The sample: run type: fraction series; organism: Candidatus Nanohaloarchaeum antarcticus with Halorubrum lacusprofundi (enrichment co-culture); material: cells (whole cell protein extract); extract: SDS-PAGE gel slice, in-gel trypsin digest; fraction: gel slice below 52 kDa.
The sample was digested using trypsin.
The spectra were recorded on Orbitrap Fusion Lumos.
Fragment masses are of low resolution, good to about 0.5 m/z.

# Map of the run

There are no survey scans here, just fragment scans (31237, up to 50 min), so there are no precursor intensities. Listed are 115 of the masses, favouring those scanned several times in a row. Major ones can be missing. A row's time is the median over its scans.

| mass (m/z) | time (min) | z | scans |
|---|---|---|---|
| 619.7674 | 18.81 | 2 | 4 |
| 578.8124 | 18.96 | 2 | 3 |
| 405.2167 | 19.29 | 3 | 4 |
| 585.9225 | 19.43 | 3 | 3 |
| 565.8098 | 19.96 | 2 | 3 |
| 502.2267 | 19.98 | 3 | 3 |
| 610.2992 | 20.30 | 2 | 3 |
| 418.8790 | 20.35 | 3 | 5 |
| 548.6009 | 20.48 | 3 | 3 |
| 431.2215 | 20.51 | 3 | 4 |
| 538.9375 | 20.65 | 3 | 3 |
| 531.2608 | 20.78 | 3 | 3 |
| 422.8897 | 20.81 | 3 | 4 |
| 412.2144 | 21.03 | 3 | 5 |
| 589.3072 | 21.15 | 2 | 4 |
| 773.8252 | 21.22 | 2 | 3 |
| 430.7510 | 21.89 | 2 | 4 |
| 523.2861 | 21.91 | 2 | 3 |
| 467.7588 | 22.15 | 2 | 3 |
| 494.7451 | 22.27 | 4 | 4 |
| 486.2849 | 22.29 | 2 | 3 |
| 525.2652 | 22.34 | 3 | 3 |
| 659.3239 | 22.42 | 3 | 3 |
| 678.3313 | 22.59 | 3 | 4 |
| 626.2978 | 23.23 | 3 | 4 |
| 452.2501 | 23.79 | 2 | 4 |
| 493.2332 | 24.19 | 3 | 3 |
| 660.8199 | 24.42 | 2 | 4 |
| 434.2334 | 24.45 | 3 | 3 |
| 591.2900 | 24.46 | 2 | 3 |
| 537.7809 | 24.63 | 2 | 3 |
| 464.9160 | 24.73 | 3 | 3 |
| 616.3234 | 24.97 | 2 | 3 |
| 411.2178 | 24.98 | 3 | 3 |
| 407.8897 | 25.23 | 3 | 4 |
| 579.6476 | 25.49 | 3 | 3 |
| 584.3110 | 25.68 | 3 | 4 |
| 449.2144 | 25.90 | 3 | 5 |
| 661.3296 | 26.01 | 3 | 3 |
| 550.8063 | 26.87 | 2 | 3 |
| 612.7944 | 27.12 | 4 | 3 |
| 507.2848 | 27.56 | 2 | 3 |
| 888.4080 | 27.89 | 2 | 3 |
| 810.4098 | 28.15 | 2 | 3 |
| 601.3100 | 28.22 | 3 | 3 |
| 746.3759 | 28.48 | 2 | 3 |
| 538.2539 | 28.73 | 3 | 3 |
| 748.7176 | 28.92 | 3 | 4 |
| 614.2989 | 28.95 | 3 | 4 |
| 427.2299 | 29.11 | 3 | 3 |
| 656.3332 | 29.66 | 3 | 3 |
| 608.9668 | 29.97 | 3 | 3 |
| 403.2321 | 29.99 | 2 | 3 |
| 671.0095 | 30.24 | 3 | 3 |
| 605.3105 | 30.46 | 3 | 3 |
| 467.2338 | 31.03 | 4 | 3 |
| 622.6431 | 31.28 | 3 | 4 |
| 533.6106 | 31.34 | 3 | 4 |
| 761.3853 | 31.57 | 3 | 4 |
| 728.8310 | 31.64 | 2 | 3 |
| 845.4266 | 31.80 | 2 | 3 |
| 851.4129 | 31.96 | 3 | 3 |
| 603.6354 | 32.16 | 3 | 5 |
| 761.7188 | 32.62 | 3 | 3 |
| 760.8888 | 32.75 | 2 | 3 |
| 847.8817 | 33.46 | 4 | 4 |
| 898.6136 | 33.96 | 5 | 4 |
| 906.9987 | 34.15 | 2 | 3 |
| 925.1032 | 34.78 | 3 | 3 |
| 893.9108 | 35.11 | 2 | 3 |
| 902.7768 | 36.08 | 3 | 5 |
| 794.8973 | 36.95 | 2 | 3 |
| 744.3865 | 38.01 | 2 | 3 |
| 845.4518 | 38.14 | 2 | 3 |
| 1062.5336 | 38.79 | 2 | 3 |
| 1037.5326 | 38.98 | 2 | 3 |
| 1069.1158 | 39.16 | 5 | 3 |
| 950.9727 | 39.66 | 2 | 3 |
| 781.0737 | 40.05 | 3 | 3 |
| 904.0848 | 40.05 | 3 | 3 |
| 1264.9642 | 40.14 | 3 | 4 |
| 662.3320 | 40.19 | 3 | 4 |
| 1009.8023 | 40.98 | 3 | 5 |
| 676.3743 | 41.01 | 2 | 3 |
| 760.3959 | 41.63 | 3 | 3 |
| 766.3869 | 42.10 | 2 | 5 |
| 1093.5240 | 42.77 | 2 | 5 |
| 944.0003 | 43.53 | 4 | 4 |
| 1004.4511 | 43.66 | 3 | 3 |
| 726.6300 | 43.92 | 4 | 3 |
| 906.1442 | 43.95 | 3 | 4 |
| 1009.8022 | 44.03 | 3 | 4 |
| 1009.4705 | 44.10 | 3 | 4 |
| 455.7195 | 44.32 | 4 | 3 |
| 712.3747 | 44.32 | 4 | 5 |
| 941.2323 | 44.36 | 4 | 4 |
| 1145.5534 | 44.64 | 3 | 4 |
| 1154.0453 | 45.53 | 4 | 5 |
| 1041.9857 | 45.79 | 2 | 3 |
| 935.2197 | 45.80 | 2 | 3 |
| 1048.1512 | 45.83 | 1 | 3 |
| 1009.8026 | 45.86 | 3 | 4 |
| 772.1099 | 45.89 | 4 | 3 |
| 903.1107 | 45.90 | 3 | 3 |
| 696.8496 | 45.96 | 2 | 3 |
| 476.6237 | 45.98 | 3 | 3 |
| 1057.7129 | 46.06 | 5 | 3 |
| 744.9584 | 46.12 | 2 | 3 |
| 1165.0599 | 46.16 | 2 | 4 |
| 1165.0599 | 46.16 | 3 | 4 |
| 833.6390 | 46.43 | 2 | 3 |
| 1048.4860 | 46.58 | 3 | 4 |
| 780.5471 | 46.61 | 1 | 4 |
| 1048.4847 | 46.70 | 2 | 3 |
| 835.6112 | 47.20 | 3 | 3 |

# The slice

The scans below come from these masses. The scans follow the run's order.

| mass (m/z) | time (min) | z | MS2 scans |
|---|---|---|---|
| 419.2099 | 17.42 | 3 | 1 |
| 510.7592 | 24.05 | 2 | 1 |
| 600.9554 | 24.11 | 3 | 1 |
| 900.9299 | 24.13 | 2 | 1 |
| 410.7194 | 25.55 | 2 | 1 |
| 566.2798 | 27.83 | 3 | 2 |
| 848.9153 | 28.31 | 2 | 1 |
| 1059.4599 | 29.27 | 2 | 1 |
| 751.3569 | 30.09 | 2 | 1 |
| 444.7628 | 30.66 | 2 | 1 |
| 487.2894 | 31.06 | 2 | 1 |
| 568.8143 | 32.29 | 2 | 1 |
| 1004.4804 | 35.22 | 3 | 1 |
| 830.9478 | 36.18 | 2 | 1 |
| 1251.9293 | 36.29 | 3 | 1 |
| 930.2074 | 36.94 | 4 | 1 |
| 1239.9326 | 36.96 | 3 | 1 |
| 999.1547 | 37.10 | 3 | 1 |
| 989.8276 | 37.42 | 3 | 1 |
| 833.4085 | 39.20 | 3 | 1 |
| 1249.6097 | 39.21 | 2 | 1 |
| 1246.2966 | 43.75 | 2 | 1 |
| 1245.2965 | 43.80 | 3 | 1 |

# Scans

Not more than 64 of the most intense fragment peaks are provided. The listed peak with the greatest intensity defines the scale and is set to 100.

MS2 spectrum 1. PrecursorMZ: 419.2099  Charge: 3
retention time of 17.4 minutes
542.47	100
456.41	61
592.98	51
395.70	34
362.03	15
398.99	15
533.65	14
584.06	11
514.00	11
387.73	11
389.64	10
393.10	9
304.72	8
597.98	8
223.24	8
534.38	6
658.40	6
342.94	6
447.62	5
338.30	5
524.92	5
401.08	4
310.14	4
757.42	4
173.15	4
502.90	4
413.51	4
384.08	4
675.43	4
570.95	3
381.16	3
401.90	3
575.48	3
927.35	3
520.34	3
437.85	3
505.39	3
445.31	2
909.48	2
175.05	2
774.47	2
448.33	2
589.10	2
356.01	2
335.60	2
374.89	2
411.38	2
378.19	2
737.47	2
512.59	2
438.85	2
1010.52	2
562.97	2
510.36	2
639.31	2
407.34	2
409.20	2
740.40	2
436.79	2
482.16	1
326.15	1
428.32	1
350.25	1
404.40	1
Identified fragments:
y9++	542.47
y7++	456.41
y10++	592.98
y10+++	395.70
y9+++	362.03
y9-H2O++ or y9-NH3++	533.65
y10-H2O++	584.06
y8++	514.00
y6++	387.73
y10-H2O+++	389.64
y7+++	304.72
y3++	223.24
y5++	338.30
y6-NH3+	757.42
b2+	173.15
y5+	675.43
y3+	445.31
y1+	175.05
y6+	774.47
Proposed sequence: ATGDHVTENRR [99%]

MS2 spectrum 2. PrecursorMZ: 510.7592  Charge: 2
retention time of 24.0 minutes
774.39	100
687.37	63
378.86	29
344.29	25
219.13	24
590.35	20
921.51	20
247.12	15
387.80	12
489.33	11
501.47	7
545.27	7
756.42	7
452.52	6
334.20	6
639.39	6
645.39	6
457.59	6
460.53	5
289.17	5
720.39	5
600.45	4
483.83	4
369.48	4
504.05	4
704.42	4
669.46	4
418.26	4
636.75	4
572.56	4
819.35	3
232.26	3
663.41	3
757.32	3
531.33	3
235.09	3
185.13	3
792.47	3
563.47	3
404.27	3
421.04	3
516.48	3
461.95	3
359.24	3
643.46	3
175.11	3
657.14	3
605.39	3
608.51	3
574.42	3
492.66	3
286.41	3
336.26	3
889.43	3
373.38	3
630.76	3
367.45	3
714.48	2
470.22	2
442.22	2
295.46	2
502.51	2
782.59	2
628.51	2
Identified fragments:
y7+	774.39
y6+	687.37
y7-H2O++	378.86
y6++	344.29
a2+	219.13
y5+	590.35
y8+	921.51
b2+	247.12
y7++	387.80
y4+	489.33
y7-H2O+	756.42
b3+	334.20
y2+	289.17
a7+	704.42
y3+	418.26
y1+	175.11
Proposed sequence: VFSPTAENR [99%]

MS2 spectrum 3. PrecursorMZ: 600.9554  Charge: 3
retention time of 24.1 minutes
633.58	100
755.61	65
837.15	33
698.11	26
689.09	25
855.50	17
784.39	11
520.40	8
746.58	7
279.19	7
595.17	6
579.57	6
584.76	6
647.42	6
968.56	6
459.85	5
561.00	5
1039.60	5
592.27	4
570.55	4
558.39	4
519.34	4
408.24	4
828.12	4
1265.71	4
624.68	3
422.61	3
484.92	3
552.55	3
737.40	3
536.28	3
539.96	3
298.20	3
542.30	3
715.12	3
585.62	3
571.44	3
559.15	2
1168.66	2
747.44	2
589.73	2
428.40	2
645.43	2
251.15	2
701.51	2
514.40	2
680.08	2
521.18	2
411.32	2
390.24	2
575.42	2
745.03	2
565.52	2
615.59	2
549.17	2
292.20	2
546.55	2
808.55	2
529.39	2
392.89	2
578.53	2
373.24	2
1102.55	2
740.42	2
Identified fragments:
y11++	633.58
y13++	755.61
y14++	837.15
y12++	698.11
y12-H2O++	689.09
y7+	855.50
y6+	784.39
y9++	520.40
y10++	584.76
y5+	647.42
y8+	968.56
y9+	1039.60
y4+	519.34
b8-H2O++	408.24
y11+	1265.71
y8++	484.92
b5+	536.28
y10+	1168.66
y3+	390.24
b3+	292.20
Proposed sequence: GAYDEPEAIAHKEQSR [99%]

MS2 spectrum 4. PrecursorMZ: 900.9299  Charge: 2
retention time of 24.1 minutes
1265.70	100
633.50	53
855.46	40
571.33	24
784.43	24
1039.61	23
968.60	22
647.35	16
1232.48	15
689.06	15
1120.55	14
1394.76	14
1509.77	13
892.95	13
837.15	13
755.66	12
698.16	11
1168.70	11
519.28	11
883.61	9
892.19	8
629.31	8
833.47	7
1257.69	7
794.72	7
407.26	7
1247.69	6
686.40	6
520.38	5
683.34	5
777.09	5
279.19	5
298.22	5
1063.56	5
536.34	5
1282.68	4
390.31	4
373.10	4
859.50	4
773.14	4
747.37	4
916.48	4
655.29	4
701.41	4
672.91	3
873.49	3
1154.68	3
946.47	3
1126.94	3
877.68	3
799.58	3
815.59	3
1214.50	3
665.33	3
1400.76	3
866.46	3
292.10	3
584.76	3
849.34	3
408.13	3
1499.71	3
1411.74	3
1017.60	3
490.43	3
Same neutral mass as scan 3, in a different charge state and at about the same time. Recurring here: that scan's y9+, y10+, y10++, y11+, y11++, y12++, y13++ and y14++.
Identified fragments:
y11+	1265.70
y11++	633.50
y7+	855.46
y6+	784.43
y9+	1039.61
y8+	968.60
y5+	647.35
y12-H2O++	689.06
y12+	1394.76
y13+	1509.77
y14++	837.15
y13++	755.66
y12++	698.16
y10+	1168.70
y4+	519.28
precursor-H2O++	892.19
y5-H2O+	629.31
b8+	833.47
b4+	407.26
y11-H2O+	1247.69
b5+	536.34
b12+	1282.68
y3+	390.31
b11+	1154.68
b9+	946.47
b3+	292.10
y10++	584.76
b13+	1411.74
b10+	1017.60
Proposed sequence: GAYDEPEAIAHKEQSR [99%]

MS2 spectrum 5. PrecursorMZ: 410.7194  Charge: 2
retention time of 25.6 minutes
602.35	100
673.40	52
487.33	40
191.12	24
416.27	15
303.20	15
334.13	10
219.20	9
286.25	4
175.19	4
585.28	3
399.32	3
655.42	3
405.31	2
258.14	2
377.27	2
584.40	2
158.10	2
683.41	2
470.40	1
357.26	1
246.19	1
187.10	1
Identified fragments:
y6+	602.35
y7+	673.40
y5+	487.33
a2+	191.12
y4+	416.27
y3+	303.20
b3+	334.13
b2+	219.20
y3-NH3+	286.25
y1+	175.19
y6-NH3+	585.28
y4-NH3+	399.32
y7-H2O+	655.42
b4+	405.31
y2+	246.19
Proposed sequence: FADAIGAR [99%]

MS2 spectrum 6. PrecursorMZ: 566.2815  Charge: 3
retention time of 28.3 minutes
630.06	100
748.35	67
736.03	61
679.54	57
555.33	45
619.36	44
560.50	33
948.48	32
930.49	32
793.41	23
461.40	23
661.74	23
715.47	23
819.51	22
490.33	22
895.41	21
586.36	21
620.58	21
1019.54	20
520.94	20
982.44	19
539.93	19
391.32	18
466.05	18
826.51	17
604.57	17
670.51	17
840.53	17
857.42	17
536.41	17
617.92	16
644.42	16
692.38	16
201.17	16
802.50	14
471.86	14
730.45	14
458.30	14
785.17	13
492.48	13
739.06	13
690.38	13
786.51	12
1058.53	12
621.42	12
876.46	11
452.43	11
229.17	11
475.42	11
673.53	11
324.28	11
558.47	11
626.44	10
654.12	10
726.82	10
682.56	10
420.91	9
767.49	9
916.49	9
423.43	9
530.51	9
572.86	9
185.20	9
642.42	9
Identified fragments:
y10++	630.06
y6+	748.35
y5+	619.36
precursor-H2O+++	560.50
b6+	715.47
y4+	490.33
y7+	895.41
b5+	586.36
y8+	982.44
b9++	539.93
y3+	391.32
b10++	604.57
b7+	802.50
y13++	785.17
b8++	475.42
b3-H2O+	324.28
b11++	654.12
Proposed sequence: KRGPFESFEEVSER [99%]

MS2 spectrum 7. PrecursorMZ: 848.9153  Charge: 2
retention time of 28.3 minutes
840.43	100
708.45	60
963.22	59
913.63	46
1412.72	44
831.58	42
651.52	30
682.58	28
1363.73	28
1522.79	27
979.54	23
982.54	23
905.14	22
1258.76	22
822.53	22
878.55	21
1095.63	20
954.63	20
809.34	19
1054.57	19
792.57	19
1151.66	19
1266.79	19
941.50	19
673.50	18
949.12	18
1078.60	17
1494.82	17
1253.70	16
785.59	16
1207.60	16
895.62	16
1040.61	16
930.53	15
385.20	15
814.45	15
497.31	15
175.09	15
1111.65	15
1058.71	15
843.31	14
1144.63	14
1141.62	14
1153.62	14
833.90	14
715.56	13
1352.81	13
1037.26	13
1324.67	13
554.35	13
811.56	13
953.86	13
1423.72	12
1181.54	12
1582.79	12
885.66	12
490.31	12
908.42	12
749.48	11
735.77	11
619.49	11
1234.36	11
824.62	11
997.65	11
Same neutral mass as scan 6, in a different charge state and at about the same time. The peaks in common include that scan's b6+, y4+, y5+, y7+ and y8+.
Identified fragments:
y12+	1412.72
b13+	1522.79
y8+	982.54
y10+	1258.76
y7-NH3+	878.55
b9+	1078.60
b10+	1207.60
y7+	895.62
y1+	175.09
y9+	1111.65
b6+	715.56
y4+	490.31
y5+	619.49
Proposed sequence: KRGPFESFEEVSER [99%]

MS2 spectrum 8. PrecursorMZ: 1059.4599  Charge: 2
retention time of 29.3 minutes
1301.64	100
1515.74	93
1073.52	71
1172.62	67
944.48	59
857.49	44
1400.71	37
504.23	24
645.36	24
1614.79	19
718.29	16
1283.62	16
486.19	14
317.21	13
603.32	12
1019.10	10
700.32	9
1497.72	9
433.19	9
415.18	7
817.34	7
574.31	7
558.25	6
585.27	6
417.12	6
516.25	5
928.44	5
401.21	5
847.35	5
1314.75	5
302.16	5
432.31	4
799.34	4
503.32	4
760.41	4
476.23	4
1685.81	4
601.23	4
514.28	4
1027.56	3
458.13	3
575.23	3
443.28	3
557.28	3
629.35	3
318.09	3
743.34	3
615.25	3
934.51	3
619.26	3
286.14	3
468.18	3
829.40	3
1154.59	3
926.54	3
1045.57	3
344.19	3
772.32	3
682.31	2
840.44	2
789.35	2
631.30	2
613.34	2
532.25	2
Identified fragments:
y13+	1301.64
y15+	1515.74
y11+	1073.52
y12+	1172.62
y10+	944.48
y9+	857.49
y14+	1400.71
b5+	504.23
y7+	645.36
y16+	1614.79
b7+	718.29
y13-H2O+	1283.62
b5-H2O+	486.19
y3+	317.21
b6+	603.32
b7-H2O+	700.32
y15-H2O+	1497.72
b4+	433.19
b8+	817.34
y6+	574.31
b6-H2O+	585.27
b9-H2O+	928.44
y4+	432.31
b8-H2O+	799.34
y5+	503.32
y8+	760.41
a5+	476.23
y17+	1685.81
b10-H2O+	1027.56
y6-NH3+	557.28
b3+	318.09
y8-NH3+	743.34
y12-H2O+	1154.59
y10-H2O+	926.54
b10+	1045.57
y9-NH3+	840.44
a8+	789.35
Proposed sequence: SDDDAVDVEVESPDAAADAAR [99%]

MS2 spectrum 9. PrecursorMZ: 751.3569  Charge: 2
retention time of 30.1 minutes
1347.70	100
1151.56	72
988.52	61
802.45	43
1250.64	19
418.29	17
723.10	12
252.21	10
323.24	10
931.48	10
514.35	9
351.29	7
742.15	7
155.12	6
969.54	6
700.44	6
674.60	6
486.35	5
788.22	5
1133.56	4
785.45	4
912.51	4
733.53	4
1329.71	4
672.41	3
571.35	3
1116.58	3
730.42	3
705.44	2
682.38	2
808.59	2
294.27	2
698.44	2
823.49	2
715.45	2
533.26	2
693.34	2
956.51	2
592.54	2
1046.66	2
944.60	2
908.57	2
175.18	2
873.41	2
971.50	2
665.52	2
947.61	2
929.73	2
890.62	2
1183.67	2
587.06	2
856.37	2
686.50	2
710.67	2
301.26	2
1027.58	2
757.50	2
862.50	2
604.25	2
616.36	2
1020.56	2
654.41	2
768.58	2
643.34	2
Identified fragments:
y12+	1347.70
y10+	1151.56
y9+	988.52
y7+	802.45
y11+	1250.64
y3+	418.29
y13++	723.10
b3+	252.21
a4+	323.24
y8+	931.48
b5+	514.35
b4+	351.29
b2+	155.12
b10+	969.54
b7+	700.44
y12++	674.60
a5+	486.35
y10-H2O+	1133.56
y7-NH3+	785.45
y12-H2O+	1329.71
a7+	672.41
b6+	571.35
y6+	705.44
b7-H2O+	682.38
y4+	533.26
y1+	175.18
Proposed sequence: GPPVYGEPTADGWR [99%]

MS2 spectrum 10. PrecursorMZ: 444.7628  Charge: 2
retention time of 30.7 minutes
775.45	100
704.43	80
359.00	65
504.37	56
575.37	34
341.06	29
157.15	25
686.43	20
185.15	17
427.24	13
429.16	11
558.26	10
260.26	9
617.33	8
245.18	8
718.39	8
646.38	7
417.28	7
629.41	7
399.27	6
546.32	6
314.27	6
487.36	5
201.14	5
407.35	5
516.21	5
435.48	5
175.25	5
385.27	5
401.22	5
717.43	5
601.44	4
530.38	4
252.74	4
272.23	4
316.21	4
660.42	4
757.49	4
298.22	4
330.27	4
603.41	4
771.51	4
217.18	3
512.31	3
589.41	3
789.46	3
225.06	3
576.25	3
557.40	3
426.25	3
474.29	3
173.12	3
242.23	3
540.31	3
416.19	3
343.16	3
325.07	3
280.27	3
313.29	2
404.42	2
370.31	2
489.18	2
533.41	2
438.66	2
Identified fragments:
y7+	775.45
y6+	704.43
y4+	504.37
y5+	575.37
a2+	157.15
y6-H2O+	686.43
b2+	185.15
y2+	260.26
b6+	629.41
b3+	314.27
y4-NH3+	487.36
y3+	407.35
b4+	385.27
y7-H2O+	757.49
y5+ 13C	576.25
y2-H2O+	242.23
Proposed sequence: LAEAPFIK [99%]

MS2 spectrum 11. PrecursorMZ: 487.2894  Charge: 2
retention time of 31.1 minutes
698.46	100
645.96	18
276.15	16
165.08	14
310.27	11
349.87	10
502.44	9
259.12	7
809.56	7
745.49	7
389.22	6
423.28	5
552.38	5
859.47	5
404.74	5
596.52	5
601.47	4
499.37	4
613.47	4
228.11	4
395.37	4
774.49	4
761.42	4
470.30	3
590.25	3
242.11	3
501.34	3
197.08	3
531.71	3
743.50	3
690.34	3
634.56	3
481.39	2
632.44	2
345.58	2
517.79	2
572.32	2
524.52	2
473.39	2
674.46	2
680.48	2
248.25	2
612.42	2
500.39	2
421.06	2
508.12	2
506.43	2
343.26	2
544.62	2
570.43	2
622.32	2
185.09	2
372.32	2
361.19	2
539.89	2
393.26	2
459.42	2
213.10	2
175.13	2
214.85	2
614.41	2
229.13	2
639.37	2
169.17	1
Identified fragments:
y6+	698.46
b2+ or y2+	276.15
y6++	349.87
y4+	502.44
y3+	389.22
y5+	601.47
a2+	248.25
Proposed sequence: FQPVLIEK [80%]

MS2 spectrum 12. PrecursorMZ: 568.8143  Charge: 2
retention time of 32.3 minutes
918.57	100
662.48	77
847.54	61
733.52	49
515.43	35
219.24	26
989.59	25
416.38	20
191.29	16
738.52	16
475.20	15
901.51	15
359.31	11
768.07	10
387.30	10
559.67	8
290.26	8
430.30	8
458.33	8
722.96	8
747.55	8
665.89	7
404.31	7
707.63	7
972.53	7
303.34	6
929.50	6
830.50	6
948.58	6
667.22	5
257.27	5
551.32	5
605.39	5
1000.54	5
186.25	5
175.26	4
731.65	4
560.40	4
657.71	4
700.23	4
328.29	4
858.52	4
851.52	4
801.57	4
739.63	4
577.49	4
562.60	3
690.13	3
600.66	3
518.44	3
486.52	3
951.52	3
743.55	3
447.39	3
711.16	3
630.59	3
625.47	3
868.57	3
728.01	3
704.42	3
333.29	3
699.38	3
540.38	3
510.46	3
Identified fragments:
y8+	918.57
y5+	662.48
y7+	847.54
y6+	733.52
y4+	515.43
b2+	219.24
y9+	989.59
y3+	416.38
a2+	191.29
b5+	475.20
y8-NH3+	901.51
b4-NH3+	387.30
precursor-H2O++	559.67
b3+	290.26
b5-NH3+	458.33
b4+	404.31
y2+	303.34
y7-NH3+	830.50
b6-NH3+	605.39
y1+	175.26
b7-NH3+	704.42
Proposed sequence: FAANAFVIQR [99%]

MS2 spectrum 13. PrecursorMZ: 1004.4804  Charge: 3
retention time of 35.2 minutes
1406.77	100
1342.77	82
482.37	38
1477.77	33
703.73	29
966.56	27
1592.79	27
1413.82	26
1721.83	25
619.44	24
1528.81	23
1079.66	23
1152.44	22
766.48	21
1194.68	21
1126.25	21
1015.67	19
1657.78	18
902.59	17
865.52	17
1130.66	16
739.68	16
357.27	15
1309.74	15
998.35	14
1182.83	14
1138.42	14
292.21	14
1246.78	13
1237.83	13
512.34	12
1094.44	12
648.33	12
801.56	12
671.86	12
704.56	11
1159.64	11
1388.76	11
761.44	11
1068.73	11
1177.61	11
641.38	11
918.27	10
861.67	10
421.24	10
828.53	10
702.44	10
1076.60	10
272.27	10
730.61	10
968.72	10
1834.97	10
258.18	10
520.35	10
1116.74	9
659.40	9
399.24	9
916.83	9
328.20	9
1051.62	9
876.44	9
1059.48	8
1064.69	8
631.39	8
Identified fragments:
y12+	1406.77
y4+	482.37
y13+	1477.77
y8+	966.56
y14+	1592.79
y15+	1721.83
y5+	619.44
y9+	1079.66
y6+	766.48
y10+	1194.68
y20++	1126.25
y7+	865.52
y13++	739.68
b4+	357.27
y11+	1309.74
y21++	1182.83
y22++	1246.78
y22-H2O++	1237.83
b6+	648.33
b11-H2O+	1159.64
y12-H2O+	1388.76
b7+	761.44
y19++	1068.73
b11+	1177.61
y16++	918.27
y15++	861.67
b10+	1076.60
y2+	272.27
y13-H2O++	730.61
y17++	968.72
y16+	1834.97
b5+	520.35
b8+	876.44
b10-NH3+	1059.48
b6-NH3+	631.39
Proposed sequence: VAGEYQIDAETLEDAPDDLTVM[Oxidation]HPLPR [99%]

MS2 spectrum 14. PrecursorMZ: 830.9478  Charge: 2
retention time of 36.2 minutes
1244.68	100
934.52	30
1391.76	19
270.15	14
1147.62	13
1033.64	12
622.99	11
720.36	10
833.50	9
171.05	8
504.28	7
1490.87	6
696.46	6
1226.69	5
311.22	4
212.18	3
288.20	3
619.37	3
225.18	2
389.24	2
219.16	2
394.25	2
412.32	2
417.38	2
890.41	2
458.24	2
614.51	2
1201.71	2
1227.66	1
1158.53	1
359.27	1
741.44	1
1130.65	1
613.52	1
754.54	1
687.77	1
Identified fragments:
y11+	1244.68
y8+	934.52
y12+	1391.76
b3+	270.15
y10+	1147.62
y9+	1033.64
y11++	622.99
y6+	720.36
y7+	833.50
b2+	171.05
y4+	504.28
y13+	1490.87
y12++	696.46
y2+	288.20
y5+	619.37
a4+	389.24
y10-NH3+	1130.65
Proposed sequence: AVVFPNVTITDSEIR [99%]

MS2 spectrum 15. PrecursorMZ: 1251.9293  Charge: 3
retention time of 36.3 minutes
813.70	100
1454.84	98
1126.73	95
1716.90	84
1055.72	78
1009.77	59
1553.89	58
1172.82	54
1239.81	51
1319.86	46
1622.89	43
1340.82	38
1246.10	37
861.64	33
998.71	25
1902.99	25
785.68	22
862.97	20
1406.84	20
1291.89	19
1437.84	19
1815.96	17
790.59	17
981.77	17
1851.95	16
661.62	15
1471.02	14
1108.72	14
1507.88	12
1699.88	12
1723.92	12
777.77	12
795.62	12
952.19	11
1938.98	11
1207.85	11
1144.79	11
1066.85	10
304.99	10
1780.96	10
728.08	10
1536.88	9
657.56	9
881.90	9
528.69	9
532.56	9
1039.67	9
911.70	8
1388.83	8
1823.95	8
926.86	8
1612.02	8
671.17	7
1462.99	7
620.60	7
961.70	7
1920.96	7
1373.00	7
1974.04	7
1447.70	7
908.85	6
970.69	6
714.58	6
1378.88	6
Identified fragments:
b7+	813.70
y13+	1454.84
y10+	1126.73
y15+	1716.90
y9+	1055.72
b9+	1009.77
y14+	1553.89
b10+	1172.82
y11+	1239.81
b11+	1319.86
b14+	1622.89
y12+	1340.82
precursor-H2O+++	1246.10
y7+	861.64
y8+	998.71
y17+	1902.99
a7+	785.68
b12+	1406.84
y24++ or a11+	1291.89
y13-NH3+	1437.84
y16+	1815.96
y6+	790.59
b17+	1851.95
y5+	661.62
y10-H2O+	1108.72
b13+	1507.88
y15-NH3+	1699.88
b15+	1723.92
y14++ or y22-H2O+++	777.77
b7-H2O+	795.62
y17++	952.19
b18+	1938.98
b22++	1207.85
a10+	1144.79
y20++	1066.85
b16+	1780.96
y13++	728.08
y14-NH3+	1536.88
b5+	657.56
y9++ or b4+	528.69
y4+	532.56
b12-H2O+	1388.83
b17++	926.86
b30++	1612.02
y12++	671.17
y11++	620.60
b18-H2O+	1920.96
y18+	1974.04
b27++	1447.70
y16++	908.85
b6+	714.58
Proposed sequence: ELREEGVPVYFSTDTGASVYVNTLAGHAEEVEER [99%]

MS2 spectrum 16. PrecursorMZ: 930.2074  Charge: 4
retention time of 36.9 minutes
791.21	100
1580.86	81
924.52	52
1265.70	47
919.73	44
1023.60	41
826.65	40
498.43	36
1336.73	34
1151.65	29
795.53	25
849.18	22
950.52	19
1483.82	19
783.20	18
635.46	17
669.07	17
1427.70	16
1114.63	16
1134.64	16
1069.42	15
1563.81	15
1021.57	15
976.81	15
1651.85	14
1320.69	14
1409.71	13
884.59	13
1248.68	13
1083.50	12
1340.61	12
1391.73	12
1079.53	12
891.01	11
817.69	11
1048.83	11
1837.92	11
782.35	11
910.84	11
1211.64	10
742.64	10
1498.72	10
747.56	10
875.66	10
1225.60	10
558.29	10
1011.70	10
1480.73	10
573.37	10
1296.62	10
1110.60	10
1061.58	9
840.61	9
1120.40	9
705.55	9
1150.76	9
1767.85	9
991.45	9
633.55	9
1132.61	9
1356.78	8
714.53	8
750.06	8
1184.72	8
Identified fragments:
y13++ or b15++	791.21
y13+	1580.86
y7+	924.52
y10+	1265.70
y16++	919.73
y8+	1023.60
y14++	826.65
y4+	498.43
y11+	1336.73
y9+	1151.65
y6+	795.53
b16++	849.18
y12+	1483.82
y5+	635.46
y11++ or y18-H2O+++	669.07
y9-NH3+	1134.64
y19++ or b21++	1069.42
b15-H2O+ or y13-NH3+	1563.81
y14+	1651.85
b12-H2O+	1320.69
b13+	1409.71
b17++	884.59
y29+++	1083.50
b13-H2O+	1391.73
y15++	891.01
y16+	1837.92
y12++	742.64
b7+	747.56
b17-H2O++	875.66
y18++	1011.70
b14+	1480.73
b10+	1110.60
b13++	705.55
b17+	1767.85
y27+++	991.45
y10++	633.55
Proposed sequence: IGVSNFEPEHLDAATDALGEAPFANQVEC[Carbamidomethyl]HPLLR [99%]

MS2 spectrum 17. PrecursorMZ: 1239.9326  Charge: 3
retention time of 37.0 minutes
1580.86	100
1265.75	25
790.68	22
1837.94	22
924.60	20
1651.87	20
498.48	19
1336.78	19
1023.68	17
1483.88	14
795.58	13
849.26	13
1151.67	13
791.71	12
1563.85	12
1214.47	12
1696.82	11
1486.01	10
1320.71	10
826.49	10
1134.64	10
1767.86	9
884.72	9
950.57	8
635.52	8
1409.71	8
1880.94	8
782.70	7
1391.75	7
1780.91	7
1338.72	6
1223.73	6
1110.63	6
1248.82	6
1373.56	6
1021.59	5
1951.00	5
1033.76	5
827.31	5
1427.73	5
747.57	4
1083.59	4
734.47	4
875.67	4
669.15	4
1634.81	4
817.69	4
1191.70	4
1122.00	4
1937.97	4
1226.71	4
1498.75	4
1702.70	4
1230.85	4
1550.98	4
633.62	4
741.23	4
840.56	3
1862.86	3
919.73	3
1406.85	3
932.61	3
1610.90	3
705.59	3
The same neutral mass as scan 16, in a different charge state and at about the same time. Shared peaks include that scan's y10+, y10++, y11+, y12+, y13+, y14+, y16+ and y16++.
Identified fragments:
y13+	1580.86
y10+	1265.75
y16+	1837.94
y7+	924.60
y14+	1651.87
y4+	498.48
y11+	1336.78
y8+	1023.68
y12+	1483.88
y6+	795.58
b16++	849.26
y9+	1151.67
b15-H2O+ or y13-NH3+	1563.85
b16+	1696.82
b12-H2O+	1320.71
b8-H2O+ or y14++	826.49
y9-NH3+	1134.64
b17+	1767.86
b17++	884.72
y5+	635.52
b13+	1409.71
b18+	1880.94
b13-H2O+	1391.75
y15+	1780.91
b12+	1338.72
b11+	1223.73
b10+	1110.63
y25++	1373.56
y17+	1951.00
b7+	747.57
b17-H2O++	875.67
y14-NH3+	1634.81
b23++	1191.70
b19+	1937.97
y28++	1550.98
y10++	633.62
y16++	919.73
b30++	1610.90
b13++	705.59
Proposed sequence: IGVSNFEPEHLDAATDALGEAPFANQVEC[Carbamidomethyl]HPLLR [99%]

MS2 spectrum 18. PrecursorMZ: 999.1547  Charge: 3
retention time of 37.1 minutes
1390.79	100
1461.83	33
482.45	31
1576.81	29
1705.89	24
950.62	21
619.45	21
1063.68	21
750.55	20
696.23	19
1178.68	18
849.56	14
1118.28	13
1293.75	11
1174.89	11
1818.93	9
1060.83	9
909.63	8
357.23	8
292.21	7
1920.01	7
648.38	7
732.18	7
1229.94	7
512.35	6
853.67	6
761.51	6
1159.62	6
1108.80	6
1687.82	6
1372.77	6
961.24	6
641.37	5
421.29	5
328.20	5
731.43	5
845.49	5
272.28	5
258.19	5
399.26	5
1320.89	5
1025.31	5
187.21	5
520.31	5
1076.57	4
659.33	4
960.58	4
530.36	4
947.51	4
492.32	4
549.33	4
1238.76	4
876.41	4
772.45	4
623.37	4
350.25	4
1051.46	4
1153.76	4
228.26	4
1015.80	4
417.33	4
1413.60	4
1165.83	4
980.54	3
Relative to scan 13, this peptide measures about 15.98 Da lighter. The peaks in common include scan 13's b5+, b6+, b7+, b8+, b10+, y2+, y4+ and y5+. Moved by the same mass: scan 13's y6+ to 750.55, y7+ to 849.56, y8+ to 950.62, y9+ to 1063.68, y10+ to 1178.68.
Identified fragments:
y12+	1390.79
y13+	1461.83
y4+	482.45
y14+	1576.81
y15+	1705.89
y8+	950.62
y5+	619.45
y9+	1063.68
y6+	750.55
y12++	696.23
y10+	1178.68
y7+	849.56
y20++	1118.28
y11+	1293.75
y21++	1174.89
y16+	1818.93
y19++	1060.83
b17++	909.63
b4+	357.23
y17+	1920.01
b6+	648.38
y15++	853.67
b7+	761.51
b11-H2O+	1159.62
y12-H2O+	1372.77
y13++	731.43
y2+	272.28
y18++	1025.31
b5+	520.31
b10+	1076.57
y17++	960.58
b9+	947.51
a5+	492.32
y22++	1238.76
b8+	876.41
b3+	228.26
y21-H2O++	1165.83
Proposed sequence: VAGEYQIDAETLEDAPDDLTVMHPLPR [99%]

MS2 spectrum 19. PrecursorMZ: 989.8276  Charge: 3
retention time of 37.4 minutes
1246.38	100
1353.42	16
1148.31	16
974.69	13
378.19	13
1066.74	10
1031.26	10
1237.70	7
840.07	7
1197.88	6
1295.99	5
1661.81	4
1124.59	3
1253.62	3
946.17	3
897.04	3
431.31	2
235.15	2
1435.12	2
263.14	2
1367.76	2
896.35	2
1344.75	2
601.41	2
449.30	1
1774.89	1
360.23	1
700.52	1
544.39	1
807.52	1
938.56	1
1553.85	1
Identified fragments:
y23++	1246.38
y25++	1353.42
y21++	1148.31
y18++	974.69
b3+	378.19
y20++	1066.74
y19++	1031.26
y15++	840.07
y22++	1197.88
y24++	1295.99
y15-NH3+	1661.81
y10+	1124.59
y11+	1253.62
y17++	946.17
a2+	235.15
y26++	1435.12
b2+	263.14
y7+	807.52
y8+	938.56
Proposed sequence: VYDVPVYALGVLPGRDEGEMYQVNAGR [99%]

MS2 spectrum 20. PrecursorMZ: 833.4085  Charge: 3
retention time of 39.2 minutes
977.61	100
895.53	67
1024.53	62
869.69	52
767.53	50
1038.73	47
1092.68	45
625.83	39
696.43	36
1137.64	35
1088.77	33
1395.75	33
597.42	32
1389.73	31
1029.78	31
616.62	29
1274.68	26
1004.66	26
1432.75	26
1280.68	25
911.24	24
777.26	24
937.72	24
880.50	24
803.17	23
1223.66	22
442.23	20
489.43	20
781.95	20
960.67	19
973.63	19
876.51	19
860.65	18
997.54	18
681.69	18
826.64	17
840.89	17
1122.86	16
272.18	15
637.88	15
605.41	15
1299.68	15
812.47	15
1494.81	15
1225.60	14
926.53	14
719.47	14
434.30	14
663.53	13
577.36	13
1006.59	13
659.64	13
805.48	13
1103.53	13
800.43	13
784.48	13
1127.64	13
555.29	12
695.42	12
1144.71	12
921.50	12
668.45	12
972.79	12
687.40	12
Identified fragments:
y9+	977.61
y7+	767.53
y10+	1092.68
y6+	696.43
y13+	1395.75
y5+	597.42
y12+	1280.68
b8+	777.26
y8+	880.50
y11+	1223.66
y9++	489.43
b9+	876.51
b3+	272.18
b6+	605.41
y14+	1494.81
y4+	434.30
a6+	577.36
b11+	1103.53
Proposed sequence: AEAYGIDGVQVDGMDPLAVYSVTK [99%]

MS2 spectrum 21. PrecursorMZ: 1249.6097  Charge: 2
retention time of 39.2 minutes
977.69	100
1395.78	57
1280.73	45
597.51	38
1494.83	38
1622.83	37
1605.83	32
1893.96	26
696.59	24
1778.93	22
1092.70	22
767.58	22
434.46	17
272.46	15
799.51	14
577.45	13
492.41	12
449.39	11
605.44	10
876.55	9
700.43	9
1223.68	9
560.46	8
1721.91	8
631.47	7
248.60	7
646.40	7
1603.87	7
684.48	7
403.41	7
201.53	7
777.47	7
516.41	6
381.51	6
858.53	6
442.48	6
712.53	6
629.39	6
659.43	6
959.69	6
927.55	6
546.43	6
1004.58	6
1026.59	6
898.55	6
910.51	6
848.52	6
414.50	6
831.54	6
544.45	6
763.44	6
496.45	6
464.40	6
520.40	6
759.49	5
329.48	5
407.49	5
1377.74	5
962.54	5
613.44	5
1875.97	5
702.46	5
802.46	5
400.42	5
Same neutral mass as scan 20, at another charge and at about the same time. Recurring here: that scan's y6+, y7+, y9+, y10+, y11+, y12+, y13+ and y14+.
Identified fragments:
y9+	977.69
y13+	1395.78
y12+	1280.73
y5+	597.51
y14+	1494.83
y15+	1622.83
y15-NH3+	1605.83
y18+	1893.96
y6+	696.59
y17+	1778.93
y10+	1092.70
y7+	767.58
y4+	434.46
b3+	272.46
a6+	577.45
b5+	492.41
b6+	605.44
b9+	876.55
y11+	1223.68
y16+	1721.91
b8+	777.47
b9-H2O+	858.53
y9-H2O+	959.69
b10+	1004.58
a9+	848.52
a5+	464.40
b8-H2O+	759.49
a4+	407.49
y13-H2O+	1377.74
y18-H2O+	1875.97
b7-H2O+	702.46
Proposed sequence: AEAYGIDGVQVDGMDPLAVYSVTK [99%]

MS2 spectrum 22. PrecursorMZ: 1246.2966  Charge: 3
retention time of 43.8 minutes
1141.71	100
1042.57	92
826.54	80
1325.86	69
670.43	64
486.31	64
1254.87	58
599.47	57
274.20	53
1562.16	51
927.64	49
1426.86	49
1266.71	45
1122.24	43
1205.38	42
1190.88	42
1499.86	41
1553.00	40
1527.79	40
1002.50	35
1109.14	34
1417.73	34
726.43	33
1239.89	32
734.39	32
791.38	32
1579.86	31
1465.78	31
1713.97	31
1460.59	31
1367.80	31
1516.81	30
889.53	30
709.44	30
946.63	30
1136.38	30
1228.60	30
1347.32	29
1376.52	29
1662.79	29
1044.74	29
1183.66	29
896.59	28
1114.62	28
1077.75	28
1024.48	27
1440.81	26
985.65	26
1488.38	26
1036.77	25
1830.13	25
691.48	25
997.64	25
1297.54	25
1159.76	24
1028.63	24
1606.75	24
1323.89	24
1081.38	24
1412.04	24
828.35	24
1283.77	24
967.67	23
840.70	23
Identified fragments:
y11+	1141.71
y10+	1042.57
y8+	826.54
y13+	1325.86
y6+	670.43
y4+	486.31
y12+	1254.87
y5+	599.47
y2+	274.20
y9+	927.64
y14+	1426.86
b22++	1205.38
y15+	1527.79
b9+	1002.50
b13+	1417.73
b7+	726.43
y17+	1713.97
b14+	1516.81
b7-NH3+ or b13++	709.44
b15-NH3+	1662.79
b9-NH3+	985.65
b24++	1297.54
b15++	840.70
Proposed sequence: IQLGNTVFEGENDVYLLDGETTALVDTGVALPDVR isolated at M+3 [75%]; or IQLGNTVFEGEN[Deamidated]DVYLLDGETTALVDTGVALPDVR isolated at M+2 [25%]

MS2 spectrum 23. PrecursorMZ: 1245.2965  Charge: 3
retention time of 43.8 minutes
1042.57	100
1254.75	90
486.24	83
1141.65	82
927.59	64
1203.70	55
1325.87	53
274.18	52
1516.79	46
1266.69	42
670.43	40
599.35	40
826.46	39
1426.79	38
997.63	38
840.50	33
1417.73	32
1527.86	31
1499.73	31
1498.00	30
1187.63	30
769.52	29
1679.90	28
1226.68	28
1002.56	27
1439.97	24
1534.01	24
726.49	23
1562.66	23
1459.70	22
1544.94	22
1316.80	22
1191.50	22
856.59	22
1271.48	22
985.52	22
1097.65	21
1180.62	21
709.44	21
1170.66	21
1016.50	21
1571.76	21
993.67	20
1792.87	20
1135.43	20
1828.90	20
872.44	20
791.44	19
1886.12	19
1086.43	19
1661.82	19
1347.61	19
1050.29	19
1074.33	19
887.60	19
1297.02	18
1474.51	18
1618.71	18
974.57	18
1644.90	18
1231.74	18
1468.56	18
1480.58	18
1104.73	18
Identified fragments:
y10+	1042.57
y12+	1254.75
y4+	486.24
y11+	1141.65
y9+	927.59
y13+	1325.87
y2+	274.18
b14+	1516.79
y6+	670.43
y5+	599.35
y8+	826.46
y14+	1426.79
b15++	840.50
b13+	1417.73
y15+	1527.86
b14-NH3+	1499.73
y7+	769.52
b15+	1679.90
b9+	1002.56
b7+	726.49
b9-NH3+	985.52
b7-NH3+ or b13++	709.44
b11-H2O+	1170.66
b16+	1792.87
y18+	1828.90
y31++ or b15-H2O+	1661.82
b24++	1297.02
b28-H2O++	1474.51
a9+	974.57
b23-H2O++	1231.74
Proposed sequence: IQLGNTVFEGENDVYLLDGETTALVDTGVALPDVR [99%]

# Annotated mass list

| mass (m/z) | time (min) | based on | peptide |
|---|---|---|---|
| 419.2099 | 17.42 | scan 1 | ATGDHVTENRR |
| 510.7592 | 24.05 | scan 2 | VFSPTAENR |
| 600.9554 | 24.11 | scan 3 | GAYDEPEAIAHKEQSR |
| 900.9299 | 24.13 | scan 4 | GAYDEPEAIAHKEQSR |
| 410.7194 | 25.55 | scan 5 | FADAIGAR |
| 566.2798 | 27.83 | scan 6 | KRGPFESFEEVSER |
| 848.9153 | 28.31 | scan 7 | KRGPFESFEEVSER |
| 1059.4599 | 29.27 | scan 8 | SDDDAVDVEVESPDAAADAAR |
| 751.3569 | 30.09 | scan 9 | GPPVYGEPTADGWR |
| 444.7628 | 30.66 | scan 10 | LAEAPFIK |
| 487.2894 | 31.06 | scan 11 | FQPVLIEK (uncertain) |
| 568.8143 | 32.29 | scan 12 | FAANAFVIQR |
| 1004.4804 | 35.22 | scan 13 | VAGEYQIDAETLEDAPDDLTVM[Oxidation]HPLPR |
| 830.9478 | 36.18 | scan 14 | AVVFPNVTITDSEIR |
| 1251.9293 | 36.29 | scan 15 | ELREEGVPVYFSTDTGASVYVNTLAGHAEEVEER |
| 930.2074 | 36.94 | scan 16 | IGVSNFEPEHLDAATDALGEAPFANQVEC[Carbamidomethyl]HPLLR |
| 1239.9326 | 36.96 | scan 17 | IGVSNFEPEHLDAATDALGEAPFANQVEC[Carbamidomethyl]HPLLR |
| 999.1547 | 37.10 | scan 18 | VAGEYQIDAETLEDAPDDLTVMHPLPR |
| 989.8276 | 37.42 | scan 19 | VYDVPVYALGVLPGRDEGEMYQVNAGR |
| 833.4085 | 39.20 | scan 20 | AEAYGIDGVQVDGMDPLAVYSVTK |
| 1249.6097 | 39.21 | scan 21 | AEAYGIDGVQVDGMDPLAVYSVTK |
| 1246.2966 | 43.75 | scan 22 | IQLGNTVFEGENDVYLLDGETTALVDTGVALPDVR isolated at M+3 (uncertain) |
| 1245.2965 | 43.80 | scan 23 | IQLGNTVFEGENDVYLLDGETTALVDTGVALPDVR |